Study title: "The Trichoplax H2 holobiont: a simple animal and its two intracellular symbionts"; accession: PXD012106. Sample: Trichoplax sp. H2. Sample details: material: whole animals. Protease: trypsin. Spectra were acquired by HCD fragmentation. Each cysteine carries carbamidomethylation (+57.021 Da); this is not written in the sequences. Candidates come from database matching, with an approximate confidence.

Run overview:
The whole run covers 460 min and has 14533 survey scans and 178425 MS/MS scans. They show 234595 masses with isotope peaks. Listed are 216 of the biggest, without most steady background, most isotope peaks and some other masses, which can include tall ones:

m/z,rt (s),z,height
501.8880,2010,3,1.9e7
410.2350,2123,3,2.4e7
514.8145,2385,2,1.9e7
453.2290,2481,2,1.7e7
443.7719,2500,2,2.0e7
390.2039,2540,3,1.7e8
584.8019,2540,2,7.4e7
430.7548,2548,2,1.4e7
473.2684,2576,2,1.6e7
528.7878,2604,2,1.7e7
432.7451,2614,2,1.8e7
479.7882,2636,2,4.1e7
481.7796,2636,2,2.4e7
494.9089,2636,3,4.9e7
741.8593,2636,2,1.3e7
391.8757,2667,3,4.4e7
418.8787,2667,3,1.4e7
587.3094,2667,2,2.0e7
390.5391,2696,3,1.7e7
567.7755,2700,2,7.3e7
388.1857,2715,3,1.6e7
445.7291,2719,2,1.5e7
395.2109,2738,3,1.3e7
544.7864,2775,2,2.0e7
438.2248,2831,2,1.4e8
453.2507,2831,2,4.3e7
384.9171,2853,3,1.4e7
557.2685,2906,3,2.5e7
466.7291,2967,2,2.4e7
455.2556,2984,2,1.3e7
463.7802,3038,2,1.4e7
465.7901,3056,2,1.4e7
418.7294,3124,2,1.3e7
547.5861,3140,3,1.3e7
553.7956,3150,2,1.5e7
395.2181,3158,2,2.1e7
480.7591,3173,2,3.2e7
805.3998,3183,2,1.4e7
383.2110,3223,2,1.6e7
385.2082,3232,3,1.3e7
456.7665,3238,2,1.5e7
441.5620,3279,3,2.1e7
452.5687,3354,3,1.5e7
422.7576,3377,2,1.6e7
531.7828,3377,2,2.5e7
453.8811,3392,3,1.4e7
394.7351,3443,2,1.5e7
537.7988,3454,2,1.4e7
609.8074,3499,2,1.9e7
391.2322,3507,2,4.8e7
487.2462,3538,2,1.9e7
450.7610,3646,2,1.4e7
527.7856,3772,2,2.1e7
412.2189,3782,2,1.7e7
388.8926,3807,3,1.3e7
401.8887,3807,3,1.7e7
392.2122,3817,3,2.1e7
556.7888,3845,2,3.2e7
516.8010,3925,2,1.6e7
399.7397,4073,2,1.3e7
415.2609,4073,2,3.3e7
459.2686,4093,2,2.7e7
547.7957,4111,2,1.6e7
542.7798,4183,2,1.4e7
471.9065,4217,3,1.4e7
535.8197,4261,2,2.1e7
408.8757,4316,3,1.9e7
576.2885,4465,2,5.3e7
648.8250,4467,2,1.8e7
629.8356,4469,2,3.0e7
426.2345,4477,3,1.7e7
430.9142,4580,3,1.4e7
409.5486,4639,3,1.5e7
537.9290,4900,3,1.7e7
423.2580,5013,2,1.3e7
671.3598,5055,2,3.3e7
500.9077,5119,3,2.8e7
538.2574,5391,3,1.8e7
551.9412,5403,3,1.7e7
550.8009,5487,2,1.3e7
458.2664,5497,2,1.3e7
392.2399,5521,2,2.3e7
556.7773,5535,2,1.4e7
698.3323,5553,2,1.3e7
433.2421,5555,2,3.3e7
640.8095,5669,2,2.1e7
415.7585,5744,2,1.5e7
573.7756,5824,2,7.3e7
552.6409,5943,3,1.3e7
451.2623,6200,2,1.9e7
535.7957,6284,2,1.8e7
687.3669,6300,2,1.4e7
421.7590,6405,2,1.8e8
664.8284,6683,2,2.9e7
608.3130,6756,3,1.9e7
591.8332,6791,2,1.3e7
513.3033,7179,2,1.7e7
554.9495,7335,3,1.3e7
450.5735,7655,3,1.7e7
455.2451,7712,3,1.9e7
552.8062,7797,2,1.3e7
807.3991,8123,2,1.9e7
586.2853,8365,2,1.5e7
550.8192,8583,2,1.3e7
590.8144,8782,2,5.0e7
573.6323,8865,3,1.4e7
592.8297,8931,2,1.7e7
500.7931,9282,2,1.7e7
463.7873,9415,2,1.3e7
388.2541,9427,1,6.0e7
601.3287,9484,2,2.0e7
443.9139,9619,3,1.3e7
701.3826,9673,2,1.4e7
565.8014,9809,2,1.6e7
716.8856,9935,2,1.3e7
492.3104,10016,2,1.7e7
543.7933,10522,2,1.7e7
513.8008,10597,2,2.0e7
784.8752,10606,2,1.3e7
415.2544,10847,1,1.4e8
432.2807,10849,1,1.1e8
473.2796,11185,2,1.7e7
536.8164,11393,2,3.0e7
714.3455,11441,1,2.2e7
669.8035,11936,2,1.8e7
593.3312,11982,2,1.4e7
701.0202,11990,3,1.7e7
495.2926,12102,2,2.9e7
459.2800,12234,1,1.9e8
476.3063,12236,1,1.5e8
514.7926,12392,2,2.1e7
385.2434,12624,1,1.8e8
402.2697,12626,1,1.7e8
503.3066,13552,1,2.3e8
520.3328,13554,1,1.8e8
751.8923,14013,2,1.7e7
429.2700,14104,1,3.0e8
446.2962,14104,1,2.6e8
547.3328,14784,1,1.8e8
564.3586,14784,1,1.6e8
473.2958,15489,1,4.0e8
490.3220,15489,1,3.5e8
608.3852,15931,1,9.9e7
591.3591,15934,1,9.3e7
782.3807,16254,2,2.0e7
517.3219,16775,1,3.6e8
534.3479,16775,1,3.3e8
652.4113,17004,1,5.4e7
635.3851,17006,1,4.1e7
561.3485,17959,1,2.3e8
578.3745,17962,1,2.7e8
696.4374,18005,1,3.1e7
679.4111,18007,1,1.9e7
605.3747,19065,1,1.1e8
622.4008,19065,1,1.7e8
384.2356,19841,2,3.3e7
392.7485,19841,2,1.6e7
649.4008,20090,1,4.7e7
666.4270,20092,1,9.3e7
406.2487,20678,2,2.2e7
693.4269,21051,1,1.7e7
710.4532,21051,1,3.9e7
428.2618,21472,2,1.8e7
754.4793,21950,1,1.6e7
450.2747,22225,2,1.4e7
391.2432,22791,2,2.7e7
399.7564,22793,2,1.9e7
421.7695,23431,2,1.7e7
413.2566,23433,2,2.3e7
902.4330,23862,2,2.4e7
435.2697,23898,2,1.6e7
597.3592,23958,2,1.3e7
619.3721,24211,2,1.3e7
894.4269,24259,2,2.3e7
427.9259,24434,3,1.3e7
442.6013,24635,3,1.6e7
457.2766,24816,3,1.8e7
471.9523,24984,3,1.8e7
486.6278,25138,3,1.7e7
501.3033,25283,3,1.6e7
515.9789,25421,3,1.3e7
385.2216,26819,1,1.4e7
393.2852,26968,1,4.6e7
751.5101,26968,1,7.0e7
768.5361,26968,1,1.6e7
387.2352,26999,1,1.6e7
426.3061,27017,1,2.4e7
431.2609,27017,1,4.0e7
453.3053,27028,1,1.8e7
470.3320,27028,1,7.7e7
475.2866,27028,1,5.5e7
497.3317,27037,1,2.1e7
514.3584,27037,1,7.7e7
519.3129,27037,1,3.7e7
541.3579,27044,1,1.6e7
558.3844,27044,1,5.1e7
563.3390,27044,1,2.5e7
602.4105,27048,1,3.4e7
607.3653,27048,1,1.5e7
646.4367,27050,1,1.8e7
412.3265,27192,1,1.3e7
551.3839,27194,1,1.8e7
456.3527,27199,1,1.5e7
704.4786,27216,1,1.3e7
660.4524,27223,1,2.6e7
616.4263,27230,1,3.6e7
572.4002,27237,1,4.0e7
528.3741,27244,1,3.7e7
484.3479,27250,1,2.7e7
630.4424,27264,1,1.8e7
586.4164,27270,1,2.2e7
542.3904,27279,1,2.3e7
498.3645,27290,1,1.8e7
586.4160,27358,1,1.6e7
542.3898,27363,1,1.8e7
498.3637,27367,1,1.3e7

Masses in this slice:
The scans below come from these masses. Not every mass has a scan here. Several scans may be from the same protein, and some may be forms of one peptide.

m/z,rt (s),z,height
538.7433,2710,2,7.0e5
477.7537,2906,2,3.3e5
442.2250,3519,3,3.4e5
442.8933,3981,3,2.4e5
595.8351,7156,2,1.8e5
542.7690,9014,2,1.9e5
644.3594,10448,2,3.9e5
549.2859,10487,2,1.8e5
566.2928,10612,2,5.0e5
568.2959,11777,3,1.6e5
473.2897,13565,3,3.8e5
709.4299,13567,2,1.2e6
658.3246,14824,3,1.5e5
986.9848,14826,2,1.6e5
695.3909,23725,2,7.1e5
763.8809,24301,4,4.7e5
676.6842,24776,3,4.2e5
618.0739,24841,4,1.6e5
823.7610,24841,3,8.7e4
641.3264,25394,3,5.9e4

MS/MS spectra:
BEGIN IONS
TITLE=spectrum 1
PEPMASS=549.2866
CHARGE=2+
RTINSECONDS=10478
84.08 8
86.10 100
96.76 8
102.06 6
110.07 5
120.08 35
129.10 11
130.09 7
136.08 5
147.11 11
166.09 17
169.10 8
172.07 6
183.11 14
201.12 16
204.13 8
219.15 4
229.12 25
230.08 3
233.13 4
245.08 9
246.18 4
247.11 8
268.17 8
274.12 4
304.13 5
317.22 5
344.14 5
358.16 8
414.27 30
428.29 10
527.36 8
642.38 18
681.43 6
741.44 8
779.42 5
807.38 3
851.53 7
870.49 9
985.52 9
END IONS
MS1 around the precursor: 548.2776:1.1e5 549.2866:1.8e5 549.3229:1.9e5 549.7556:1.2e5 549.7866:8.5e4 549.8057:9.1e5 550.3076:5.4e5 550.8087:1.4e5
Labelled peaks:
- 147.11: y1
- 204.13: y2
- 317.22: y3
- 779.42: y7
- 172.07: b2
- 129.10: y1-18
- 130.09: y1-17
- 84.08: Imm-K-17
- 86.10: Imm-L/I
- 102.06: Imm-E
- 120.08: Imm-F
- 136.08: Imm-Y
Call: GNFGEIYLGK (confidence 99%)
Protein: non-specific serine/threonine protein kinase (TRIADDRAFT_22371, B3RSM3, Trichoplax adhaerens)
Likely co-fragmented peptide: IDEVDLPAVK (2+), giving b2 229.12, y2 246.18, b3 358.16, y4 414.27, y5 527.36, y6 642.38, y7 741.44, y8 870.49, y9 985.52

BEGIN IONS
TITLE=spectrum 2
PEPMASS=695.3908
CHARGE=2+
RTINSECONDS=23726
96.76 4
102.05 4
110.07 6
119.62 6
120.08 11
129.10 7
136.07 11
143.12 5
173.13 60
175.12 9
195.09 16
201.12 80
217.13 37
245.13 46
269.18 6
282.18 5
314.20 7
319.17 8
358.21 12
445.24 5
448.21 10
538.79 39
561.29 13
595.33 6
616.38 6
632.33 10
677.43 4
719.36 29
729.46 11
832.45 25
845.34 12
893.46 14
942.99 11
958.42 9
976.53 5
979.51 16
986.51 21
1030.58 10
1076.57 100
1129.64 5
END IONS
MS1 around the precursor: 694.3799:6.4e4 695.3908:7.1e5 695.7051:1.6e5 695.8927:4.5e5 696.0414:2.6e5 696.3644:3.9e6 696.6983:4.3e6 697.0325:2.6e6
Labelled peaks:
- 175.12: y1
- 319.17: y3
- 448.21: y4
- 561.29: y5
- 632.33: y6
- 719.36: y7
- 832.45: y8
- 979.51: y9
- 1076.57: y10
- 538.79: y10^2+
- 595.33: y11^2+
- 201.12: b2
- 314.20: b3
- 173.13: a2
- 217.13: PF-28 internal
- 245.13: PF internal
- 358.21: IPF internal
- 445.24: PFLS internal
- 102.05: Imm-E
- 120.08: Imm-F
Call: SLIPFLSAIESGR (confidence 99%)
Protein: Cytosol aminopeptidase domain-containing protein (TRIADDRAFT_64124, B3S3I0, Trichoplax adhaerens)
Likely co-fragmented peptide: GHYTEGAELVDSVLDVVRK (3+), giving b2 195.09, y5 616.38, y6 729.46, b8 845.34, b9 958.42, y9 1030.58

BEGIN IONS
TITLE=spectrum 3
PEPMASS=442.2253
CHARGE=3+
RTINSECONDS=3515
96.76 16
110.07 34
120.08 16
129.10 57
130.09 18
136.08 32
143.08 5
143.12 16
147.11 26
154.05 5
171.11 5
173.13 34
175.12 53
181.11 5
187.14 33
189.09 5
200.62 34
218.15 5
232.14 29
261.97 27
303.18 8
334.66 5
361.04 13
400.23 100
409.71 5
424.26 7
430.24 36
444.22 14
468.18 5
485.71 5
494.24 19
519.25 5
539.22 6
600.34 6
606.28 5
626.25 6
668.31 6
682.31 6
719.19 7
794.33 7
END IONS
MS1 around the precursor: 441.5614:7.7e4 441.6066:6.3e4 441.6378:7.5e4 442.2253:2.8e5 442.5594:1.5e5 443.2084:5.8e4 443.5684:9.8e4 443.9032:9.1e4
Labelled peaks:
- 175.12: y1
- 303.18: y2
- 400.23: y3
- 200.62: y3^2+
- 600.34: y5
- 468.18: b4
- 539.22: b5
- 626.25: b6
- 794.33: b8-18
- 189.09: a2
- 110.07: Imm-H
Call: SENHASVSLPQR (confidence 99%)
Protein: Uncharacterized protein (TRIADDRAFT_54404, B3RRX9, Trichoplax adhaerens)

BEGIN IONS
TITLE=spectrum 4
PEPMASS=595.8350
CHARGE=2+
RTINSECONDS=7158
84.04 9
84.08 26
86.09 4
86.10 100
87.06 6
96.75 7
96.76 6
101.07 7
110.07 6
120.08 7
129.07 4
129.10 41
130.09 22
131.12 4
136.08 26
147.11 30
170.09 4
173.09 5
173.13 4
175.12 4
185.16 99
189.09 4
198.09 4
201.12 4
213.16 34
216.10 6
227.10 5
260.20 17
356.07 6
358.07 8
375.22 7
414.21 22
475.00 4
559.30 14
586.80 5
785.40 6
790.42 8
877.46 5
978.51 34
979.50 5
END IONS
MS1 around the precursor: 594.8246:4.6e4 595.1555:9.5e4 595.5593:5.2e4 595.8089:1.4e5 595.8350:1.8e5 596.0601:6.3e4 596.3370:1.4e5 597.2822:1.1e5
Labelled peaks:
- 147.11: y1
- 260.20: y2
- 375.22: y3
- 790.42: y7
- 877.46: y8
- 978.51: y9
- 213.16: b2
- 129.10: y1-18
- 130.09: y1-17
- 185.16: a2
- 173.13: VT-28 internal
- 189.09: TS internal
- 198.09: SQ-18 internal
- 201.12: VT internal
- 216.10: SQ internal
- 84.04: Imm-Q-17
- 84.08: Imm-K-17
- 86.10: Imm-L/I
- 101.07: Imm-Q
Call: LVTSSQSIDIK (confidence 99%)
Protein: Uncharacterized protein (TRIADDRAFT_54404, B3RRX9, Trichoplax adhaerens)

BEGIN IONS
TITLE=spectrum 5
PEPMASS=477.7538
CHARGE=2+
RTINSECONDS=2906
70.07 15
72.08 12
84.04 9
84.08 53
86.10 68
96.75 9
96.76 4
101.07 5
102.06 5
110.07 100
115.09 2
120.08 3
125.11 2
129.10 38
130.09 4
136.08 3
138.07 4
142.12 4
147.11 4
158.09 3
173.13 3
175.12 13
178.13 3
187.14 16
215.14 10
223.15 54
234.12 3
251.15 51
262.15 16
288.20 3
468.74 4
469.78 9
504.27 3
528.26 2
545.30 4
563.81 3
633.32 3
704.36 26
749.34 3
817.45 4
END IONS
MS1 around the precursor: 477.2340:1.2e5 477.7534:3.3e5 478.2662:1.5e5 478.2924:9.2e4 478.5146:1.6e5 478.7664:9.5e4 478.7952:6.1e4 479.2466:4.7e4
Labelled peaks:
- 175.12: y1
- 262.15: y2
- 504.27: y4
- 633.32: y5
- 704.36: y6
- 817.45: y7
- 251.15: b2
- 158.09: y1-17
- 223.15: a2
- 468.74: precursor-18^2+
- 84.04: Imm-E-18
- 86.10: Imm-L/I
- 102.06: Imm-E
- 110.07: Imm-H
Call: HLAEIESR (confidence 99%)
Protein: PSI domain-containing protein (TRIADDRAFT_59390, B3S4Y3, Trichoplax adhaerens)

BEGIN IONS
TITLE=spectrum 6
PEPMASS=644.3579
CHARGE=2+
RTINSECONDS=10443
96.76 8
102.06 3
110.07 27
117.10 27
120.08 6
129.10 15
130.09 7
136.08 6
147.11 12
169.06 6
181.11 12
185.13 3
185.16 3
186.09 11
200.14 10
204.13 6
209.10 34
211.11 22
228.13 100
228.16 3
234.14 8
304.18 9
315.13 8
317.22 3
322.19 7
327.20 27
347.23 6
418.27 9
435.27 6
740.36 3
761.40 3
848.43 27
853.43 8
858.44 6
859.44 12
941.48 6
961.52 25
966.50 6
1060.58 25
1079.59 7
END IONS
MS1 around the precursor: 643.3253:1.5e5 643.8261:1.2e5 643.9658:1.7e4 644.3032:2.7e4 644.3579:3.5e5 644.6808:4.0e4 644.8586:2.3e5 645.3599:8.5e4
Labelled peaks:
- 147.11: y1
- 204.13: y2
- 317.22: y3
- 418.27: y4
- 761.40: y7
- 848.43: y8
- 961.52: y9
- 1060.58: y10
- 228.13: b2
- 327.20: b3
- 129.10: y1-18
- 130.09: y1-17
- 211.11: b2-17
- 853.43: b8-17
- 200.14: a2
- 102.06: Imm-E
Call: VQVISDVETIGK (confidence 90%)
Protein: Cytosol aminopeptidase domain-containing protein (TRIADDRAFT_64124, B3S3I0, Trichoplax adhaerens)

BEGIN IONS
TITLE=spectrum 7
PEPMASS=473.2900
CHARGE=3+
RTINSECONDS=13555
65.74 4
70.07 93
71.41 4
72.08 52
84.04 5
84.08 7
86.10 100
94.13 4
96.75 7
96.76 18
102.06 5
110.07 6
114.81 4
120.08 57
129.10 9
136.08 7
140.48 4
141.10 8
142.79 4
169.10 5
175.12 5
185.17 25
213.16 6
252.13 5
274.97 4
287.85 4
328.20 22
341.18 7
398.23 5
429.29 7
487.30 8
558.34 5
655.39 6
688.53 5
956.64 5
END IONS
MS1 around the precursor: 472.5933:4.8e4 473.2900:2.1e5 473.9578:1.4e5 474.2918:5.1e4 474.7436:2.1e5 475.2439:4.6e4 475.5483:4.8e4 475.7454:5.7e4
Labelled peaks:
- 175.12: y1
- 487.30: y4
- 558.34: y5
- 655.39: y6
- 328.20: y6^2+
- 213.16: b2
- 185.17: a2
- 141.10: AP-28 internal
- 169.10: AP internal
- 341.18: PTAA internal
- 70.07: Imm-P
- 72.08: Imm-V
- 84.04: Imm-Q-17
- 86.10: Imm-L/I
Call: VIPTAAPLPALAQR (confidence 90%)
Protein: Cytosol aminopeptidase domain-containing protein (TRIADDRAFT_64124, B3S3I0, Trichoplax adhaerens)

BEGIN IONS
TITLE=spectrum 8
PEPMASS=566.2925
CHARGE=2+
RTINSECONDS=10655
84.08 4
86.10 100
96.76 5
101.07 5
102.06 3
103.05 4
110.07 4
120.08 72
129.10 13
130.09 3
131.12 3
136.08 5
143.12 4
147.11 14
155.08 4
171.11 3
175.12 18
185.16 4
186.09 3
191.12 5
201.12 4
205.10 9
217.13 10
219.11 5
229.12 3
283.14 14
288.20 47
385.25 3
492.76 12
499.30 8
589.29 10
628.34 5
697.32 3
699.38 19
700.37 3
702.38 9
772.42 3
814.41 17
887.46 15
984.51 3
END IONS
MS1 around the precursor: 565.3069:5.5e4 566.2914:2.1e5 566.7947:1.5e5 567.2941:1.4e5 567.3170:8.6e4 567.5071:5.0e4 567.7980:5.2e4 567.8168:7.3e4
Labelled peaks:
- 175.12: y1
- 288.20: y2
- 385.25: y3
- 499.30: y4
- 628.34: y5
- 699.38: y6
- 814.41: y7
- 984.51: y9
- 492.76: y9^2+
- 205.10: b2
- 143.12: GI-28 internal
- 171.11: GI internal
- 201.12: ID-28 internal
- 229.12: ID internal
- 86.10: Imm-L/I
- 102.06: Imm-E
- 120.08: Imm-F
Call: FGIDAENPIR (confidence 99%)
Protein: Cytosol aminopeptidase domain-containing protein (TRIADDRAFT_64124, B3S3I0, Trichoplax adhaerens)

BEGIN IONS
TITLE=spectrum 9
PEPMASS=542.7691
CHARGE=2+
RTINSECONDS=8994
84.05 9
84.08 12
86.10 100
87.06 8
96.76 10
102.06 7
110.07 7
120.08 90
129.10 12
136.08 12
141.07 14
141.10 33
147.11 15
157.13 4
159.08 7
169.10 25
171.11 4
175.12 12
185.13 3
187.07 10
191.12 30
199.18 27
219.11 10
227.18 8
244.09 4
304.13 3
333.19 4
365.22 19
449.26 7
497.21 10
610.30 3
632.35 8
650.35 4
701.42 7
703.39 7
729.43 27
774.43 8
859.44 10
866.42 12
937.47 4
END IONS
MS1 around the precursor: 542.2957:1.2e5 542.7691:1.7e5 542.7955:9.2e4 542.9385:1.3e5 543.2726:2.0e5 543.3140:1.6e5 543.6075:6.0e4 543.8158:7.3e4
Labelled peaks:
- 147.11: y1
- 650.35: y5
- 866.42: y7
- 937.47: y8
- 219.11: b2
- 129.10: y1-18
- 191.12: a2
- 159.08: AD-28 internal
- 187.07: AD internal
- 244.09: NE internal
- 84.05: Imm-E-18
- 84.08: Imm-K-17
- 86.10: Imm-L/I
- 87.06: Imm-N
- 102.06: Imm-E
- 120.08: Imm-F
Call: FADTFNEIK (confidence 99%)
Protein: Uncharacterized protein (TRIADDRAFT_54404, B3RRX9, Trichoplax adhaerens)

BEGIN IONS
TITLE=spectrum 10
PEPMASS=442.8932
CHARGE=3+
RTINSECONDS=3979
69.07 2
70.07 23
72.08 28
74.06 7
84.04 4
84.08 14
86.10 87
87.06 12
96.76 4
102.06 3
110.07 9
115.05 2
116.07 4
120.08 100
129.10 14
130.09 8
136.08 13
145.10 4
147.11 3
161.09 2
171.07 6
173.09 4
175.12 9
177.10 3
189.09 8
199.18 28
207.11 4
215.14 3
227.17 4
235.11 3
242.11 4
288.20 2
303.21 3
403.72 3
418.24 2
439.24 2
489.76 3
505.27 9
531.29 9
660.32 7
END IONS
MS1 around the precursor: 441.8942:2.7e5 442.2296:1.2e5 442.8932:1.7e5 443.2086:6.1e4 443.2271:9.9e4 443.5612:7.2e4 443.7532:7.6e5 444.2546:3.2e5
Labelled peaks:
- 147.11: y1
- 74.06: y1^2+
- 303.21: y2
- 418.24: y3
- 505.27: y4
- 403.72: y7^2+
- 439.24: y8^2+
- 489.76: y9^2+
- 115.05: b2
- 129.10: y1-18
- 130.09: y1-17
- 87.06: a2
- 145.10: TA-28 internal
- 161.09: ST-28 internal
- 171.07: ST-18 internal
- 173.09: TA internal
- 189.09: ST internal
- 207.11: FS-28 internal
- 235.11: FS internal
- 84.08: Imm-K-17
- 86.10: Imm-L/I
- 120.08: Imm-F
Call: GGFSTATSISDRK (confidence 99%)
Protein: Uncharacterized protein (TRIADDRAFT_54404, B3RRX9, Trichoplax adhaerens)

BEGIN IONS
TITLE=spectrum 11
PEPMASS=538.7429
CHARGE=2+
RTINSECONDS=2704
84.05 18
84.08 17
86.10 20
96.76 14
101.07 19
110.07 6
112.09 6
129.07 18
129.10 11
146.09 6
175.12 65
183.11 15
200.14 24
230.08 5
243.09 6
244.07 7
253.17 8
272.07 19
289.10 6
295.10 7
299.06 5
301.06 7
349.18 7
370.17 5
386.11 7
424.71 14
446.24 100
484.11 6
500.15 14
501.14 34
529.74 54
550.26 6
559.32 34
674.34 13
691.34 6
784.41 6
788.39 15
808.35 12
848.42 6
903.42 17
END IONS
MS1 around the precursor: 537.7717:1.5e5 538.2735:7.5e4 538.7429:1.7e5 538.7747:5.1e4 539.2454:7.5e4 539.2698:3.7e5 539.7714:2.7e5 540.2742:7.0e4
Labelled peaks:
- 175.12: y1
- 349.18: y3
- 446.24: y4
- 559.32: y5
- 674.34: y6
- 788.39: y7
- 289.10: b2
- 272.07: b2-17
- 386.11: b3-17
- 500.15: b4-18
- 501.14: b4-17
- 101.07: a1
- 529.74: precursor-18^2+
- 230.08: ND internal
- 84.05: Imm-Q-17
- 86.10: Imm-L/I
- 112.09: Imm-R-17
Call: QCNDLPSSR (confidence 99%)
Protein: Cytosol aminopeptidase domain-containing protein (TRIADDRAFT_64124, B3S3I0, Trichoplax adhaerens)

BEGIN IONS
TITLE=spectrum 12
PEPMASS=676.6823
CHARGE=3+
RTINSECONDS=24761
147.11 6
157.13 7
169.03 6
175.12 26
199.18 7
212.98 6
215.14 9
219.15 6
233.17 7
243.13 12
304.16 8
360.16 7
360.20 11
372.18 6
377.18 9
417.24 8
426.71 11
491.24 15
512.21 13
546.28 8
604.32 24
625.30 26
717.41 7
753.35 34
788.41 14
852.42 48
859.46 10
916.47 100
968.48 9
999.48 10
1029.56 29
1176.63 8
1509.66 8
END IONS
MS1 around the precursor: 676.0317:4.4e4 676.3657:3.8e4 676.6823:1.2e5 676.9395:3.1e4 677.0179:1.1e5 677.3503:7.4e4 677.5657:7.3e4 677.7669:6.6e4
Labelled peaks:
- 175.12: y1
- 304.16: y2
- 417.24: y3
- 788.41: y6
- 859.46: y7
- 916.47: y8
- 1029.56: y9
- 1176.63: y10
- 512.21: b5
- 625.30: b6
- 753.35: b7
- 377.18: b7^2+
- 852.42: b8
- 426.71: b8^2+
- 999.48: b9
- 491.24: b9-18^2+
- 215.14: LE-28 internal
- 243.13: LE internal
Call: SHESAIQVFLGALEEIER (confidence 99%)
Protein: Small monomeric GTPase (TRIADDRAFT_53571, B3RPK3, Trichoplax adhaerens)

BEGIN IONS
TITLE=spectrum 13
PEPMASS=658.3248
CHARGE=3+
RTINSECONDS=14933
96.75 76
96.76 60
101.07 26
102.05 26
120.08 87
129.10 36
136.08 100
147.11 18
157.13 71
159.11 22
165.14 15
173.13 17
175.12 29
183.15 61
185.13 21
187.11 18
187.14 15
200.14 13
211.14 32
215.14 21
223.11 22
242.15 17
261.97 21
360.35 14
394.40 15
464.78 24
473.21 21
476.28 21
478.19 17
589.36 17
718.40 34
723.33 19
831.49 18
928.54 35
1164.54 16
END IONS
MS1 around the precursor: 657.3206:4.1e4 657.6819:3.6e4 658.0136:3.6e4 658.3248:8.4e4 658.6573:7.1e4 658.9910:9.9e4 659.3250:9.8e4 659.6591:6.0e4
Labelled peaks:
- 175.12: y1
- 476.28: y4
- 589.36: y5
- 718.40: y6
- 831.49: y7
- 928.54: y8
- 464.78: y8^2+
- 242.15: b2
- 473.21: b4
- 101.07: Imm-Q
- 102.05: Imm-E
Call: LQCAGDEVGDPLEISTLR (confidence 90%)
Protein: Cytosol aminopeptidase domain-containing protein (TRIADDRAFT_64124, B3S3I0, Trichoplax adhaerens)

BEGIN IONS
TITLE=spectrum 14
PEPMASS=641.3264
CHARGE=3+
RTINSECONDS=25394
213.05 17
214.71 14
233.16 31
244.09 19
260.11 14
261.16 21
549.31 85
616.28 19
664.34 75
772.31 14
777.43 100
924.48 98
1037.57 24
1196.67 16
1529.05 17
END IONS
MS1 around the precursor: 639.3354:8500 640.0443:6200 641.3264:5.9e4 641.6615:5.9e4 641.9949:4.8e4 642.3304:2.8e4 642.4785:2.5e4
Labelled peaks: none made
Call: no reliable match

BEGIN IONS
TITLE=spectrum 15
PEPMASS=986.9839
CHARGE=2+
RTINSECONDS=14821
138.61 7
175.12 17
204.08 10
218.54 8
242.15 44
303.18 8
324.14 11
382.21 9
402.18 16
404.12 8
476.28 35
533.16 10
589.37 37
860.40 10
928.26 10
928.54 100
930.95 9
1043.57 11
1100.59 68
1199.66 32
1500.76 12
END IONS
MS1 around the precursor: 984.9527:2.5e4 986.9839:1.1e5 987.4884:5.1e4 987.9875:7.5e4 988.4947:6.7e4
Same neutral mass as scan 13, at another charge, but 2 min earlier. Shared peaks include that scan's b2, y1, y4, y5 and y8.
Labelled peaks:
- 175.12: y1
- 476.28: y4
- 589.37: y5
- 928.54: y8
- 1043.57: y9
- 1100.59: y10
- 1199.66: y11
- 1500.76: y14
- 242.15: b2
- 402.18: b3
- 404.12: CAGD internal
Call: LQCAGDEVGDPLEISTLR (confidence 99%)
Protein: Cytosol aminopeptidase domain-containing protein (TRIADDRAFT_64124, B3S3I0, Trichoplax adhaerens)

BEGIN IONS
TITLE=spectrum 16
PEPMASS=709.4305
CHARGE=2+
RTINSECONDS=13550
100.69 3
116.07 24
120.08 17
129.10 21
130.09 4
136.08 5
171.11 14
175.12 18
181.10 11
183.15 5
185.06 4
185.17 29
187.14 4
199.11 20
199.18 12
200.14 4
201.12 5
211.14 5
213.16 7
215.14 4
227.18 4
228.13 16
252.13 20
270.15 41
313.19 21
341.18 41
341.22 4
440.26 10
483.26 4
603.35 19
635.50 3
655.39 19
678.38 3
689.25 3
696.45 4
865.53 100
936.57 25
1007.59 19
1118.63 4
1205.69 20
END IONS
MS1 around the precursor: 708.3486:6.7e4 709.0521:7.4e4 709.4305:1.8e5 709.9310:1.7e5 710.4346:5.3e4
Same neutral mass as scan 7, in a different charge state and at about the same time. Recurring here: scan 7's b2, y1 and y6.
Labelled peaks:
- 175.12: y1
- 655.39: y6
- 865.53: y8
- 936.57: y9
- 1007.59: y10
- 1205.69: y12
- 603.35: y12^2+
- 213.16: b2
- 185.17: a2
- 171.11: PT-28 internal
- 181.10: PT-18 internal
- 183.15: IP-28 internal
- 199.11: PT internal
- 211.14: IP internal
- 252.13: PTA-18 internal
- 270.15: PTA internal
- 313.19: LAQ internal
- 341.18: PTAA internal
Call: VIPTAAPLPALAQR (confidence 90%)
Protein: Cytosol aminopeptidase domain-containing protein (TRIADDRAFT_64124, B3S3I0, Trichoplax adhaerens)

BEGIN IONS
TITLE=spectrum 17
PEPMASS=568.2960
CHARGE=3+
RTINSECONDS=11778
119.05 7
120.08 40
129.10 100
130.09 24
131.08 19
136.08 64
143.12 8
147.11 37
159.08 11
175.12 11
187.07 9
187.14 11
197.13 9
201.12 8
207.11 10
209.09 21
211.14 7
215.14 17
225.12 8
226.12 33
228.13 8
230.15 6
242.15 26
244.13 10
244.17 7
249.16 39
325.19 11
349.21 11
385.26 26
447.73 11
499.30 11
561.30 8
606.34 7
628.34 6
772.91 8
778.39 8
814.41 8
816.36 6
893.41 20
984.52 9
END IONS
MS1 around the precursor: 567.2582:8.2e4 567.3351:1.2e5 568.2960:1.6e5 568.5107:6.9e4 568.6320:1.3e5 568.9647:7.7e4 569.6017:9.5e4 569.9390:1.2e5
Compared with scan 8, this peptide measures about 571.30 Da heavier. Recurring here: that scan's y1, y3, y4, y5, y7 and y9.
Labelled peaks:
- 175.12: y1
- 385.26: y3
- 499.30: y4
- 628.34: y5
- 814.41: y7
- 984.52: y9
- 772.91: y14^2+
- 159.08: b2
- 131.08: a2
- 325.19: NPI internal
- 120.08: Imm-F
Call: ASGLDKFGIDAENPIR (confidence 90%)
Protein: Cytosol aminopeptidase domain-containing protein (TRIADDRAFT_64124, B3S3I0, Trichoplax adhaerens)

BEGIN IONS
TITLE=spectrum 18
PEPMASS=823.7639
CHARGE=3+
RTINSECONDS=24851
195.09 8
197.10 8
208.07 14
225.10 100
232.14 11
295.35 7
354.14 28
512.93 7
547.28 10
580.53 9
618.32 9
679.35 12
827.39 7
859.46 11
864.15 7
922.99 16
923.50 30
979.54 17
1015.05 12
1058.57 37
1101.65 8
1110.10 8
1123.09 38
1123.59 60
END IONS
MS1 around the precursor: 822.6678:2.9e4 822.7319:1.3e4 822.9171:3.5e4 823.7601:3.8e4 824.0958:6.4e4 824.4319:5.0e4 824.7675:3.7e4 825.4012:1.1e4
Labelled peaks:
- 232.14: y2
- 679.35: y12^2+
- 922.99: y16^2+
- 979.54: y17^2+
- 1015.05: y18^2+
- 1058.57: y19^2+
- 1123.09: y20^2+
- 225.10: b2
- 354.14: b3
- 197.10: a2
- 923.50: y16^2+ isotope
- 1123.59: y20^2+ isotope
Call: SHESAIQVFLGALEEIERVEGR (confidence 90%)
Protein: Small monomeric GTPase (TRIADDRAFT_53571, B3RPK3, Trichoplax adhaerens)

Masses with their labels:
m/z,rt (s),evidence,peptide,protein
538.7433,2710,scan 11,QCNDLPSSR,Cytosol aminopeptidase domain-containing protein (B3S3I0)
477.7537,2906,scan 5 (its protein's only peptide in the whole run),HLAEIESR,PSI domain-containing protein (B3S4Y3) (rests on one peptide)
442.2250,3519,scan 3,SENHASVSLPQR,Uncharacterized protein (B3RRX9)
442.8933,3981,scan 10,GGFSTATSISDRK,Uncharacterized protein (B3RRX9)
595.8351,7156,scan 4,LVTSSQSIDIK,Uncharacterized protein (B3RRX9)
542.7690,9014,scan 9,FADTFNEIK,Uncharacterized protein (B3RRX9)
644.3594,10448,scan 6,VQVISDVETIGK,Cytosol aminopeptidase domain-containing protein (B3S3I0)
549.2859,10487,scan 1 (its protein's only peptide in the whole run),GNFGEIYLGK,non-specific serine/threonine protein kinase (B3RSM3) (rests on one peptide)
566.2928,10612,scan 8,FGIDAENPIR,Cytosol aminopeptidase domain-containing protein (B3S3I0)
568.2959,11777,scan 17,ASGLDKFGIDAENPIR,Cytosol aminopeptidase domain-containing protein (B3S3I0)
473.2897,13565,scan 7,VIPTAAPLPALAQR,Cytosol aminopeptidase domain-containing protein (B3S3I0)
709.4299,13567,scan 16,VIPTAAPLPALAQR,Cytosol aminopeptidase domain-containing protein (B3S3I0)
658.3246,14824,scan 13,LQCAGDEVGDPLEISTLR,Cytosol aminopeptidase domain-containing protein (B3S3I0)
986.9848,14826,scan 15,LQCAGDEVGDPLEISTLR,Cytosol aminopeptidase domain-containing protein (B3S3I0)
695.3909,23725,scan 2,SLIPFLSAIESGR,Cytosol aminopeptidase domain-containing protein (B3S3I0)
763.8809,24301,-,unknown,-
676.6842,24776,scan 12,SHESAIQVFLGALEEIER,Small monomeric GTPase (B3RPK3)
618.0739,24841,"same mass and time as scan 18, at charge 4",SHESAIQVFLGALEEIERVEGR,Small monomeric GTPase (B3RPK3)
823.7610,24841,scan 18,SHESAIQVFLGALEEIERVEGR,Small monomeric GTPase (B3RPK3)
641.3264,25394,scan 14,unknown,-

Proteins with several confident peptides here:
- Scans 2, 6, 7, 8, 11, 13, 15, 16 and 17: 7 peptides of Cytosol aminopeptidase domain-containing protein (TRIADDRAFT_64124, B3S3I0, Trichoplax adhaerens). These scans cover residues 162-174, 208-219, 378-395, 413-421, 436-451 and 467-480 of its 486 residues.
- Scans 3, 4, 9 and 10: 4 peptides of Uncharacterized protein (TRIADDRAFT_54404, B3RRX9, Trichoplax adhaerens). These scans cover residues 75-87, 173-183, 198-206 and 598-609 of its 631 residues.
- Scans 12 and 18: 2 peptides of Small monomeric GTPase (TRIADDRAFT_53571, B3RPK3, Trichoplax adhaerens). These scans cover residues 151-172 of its 185 residues.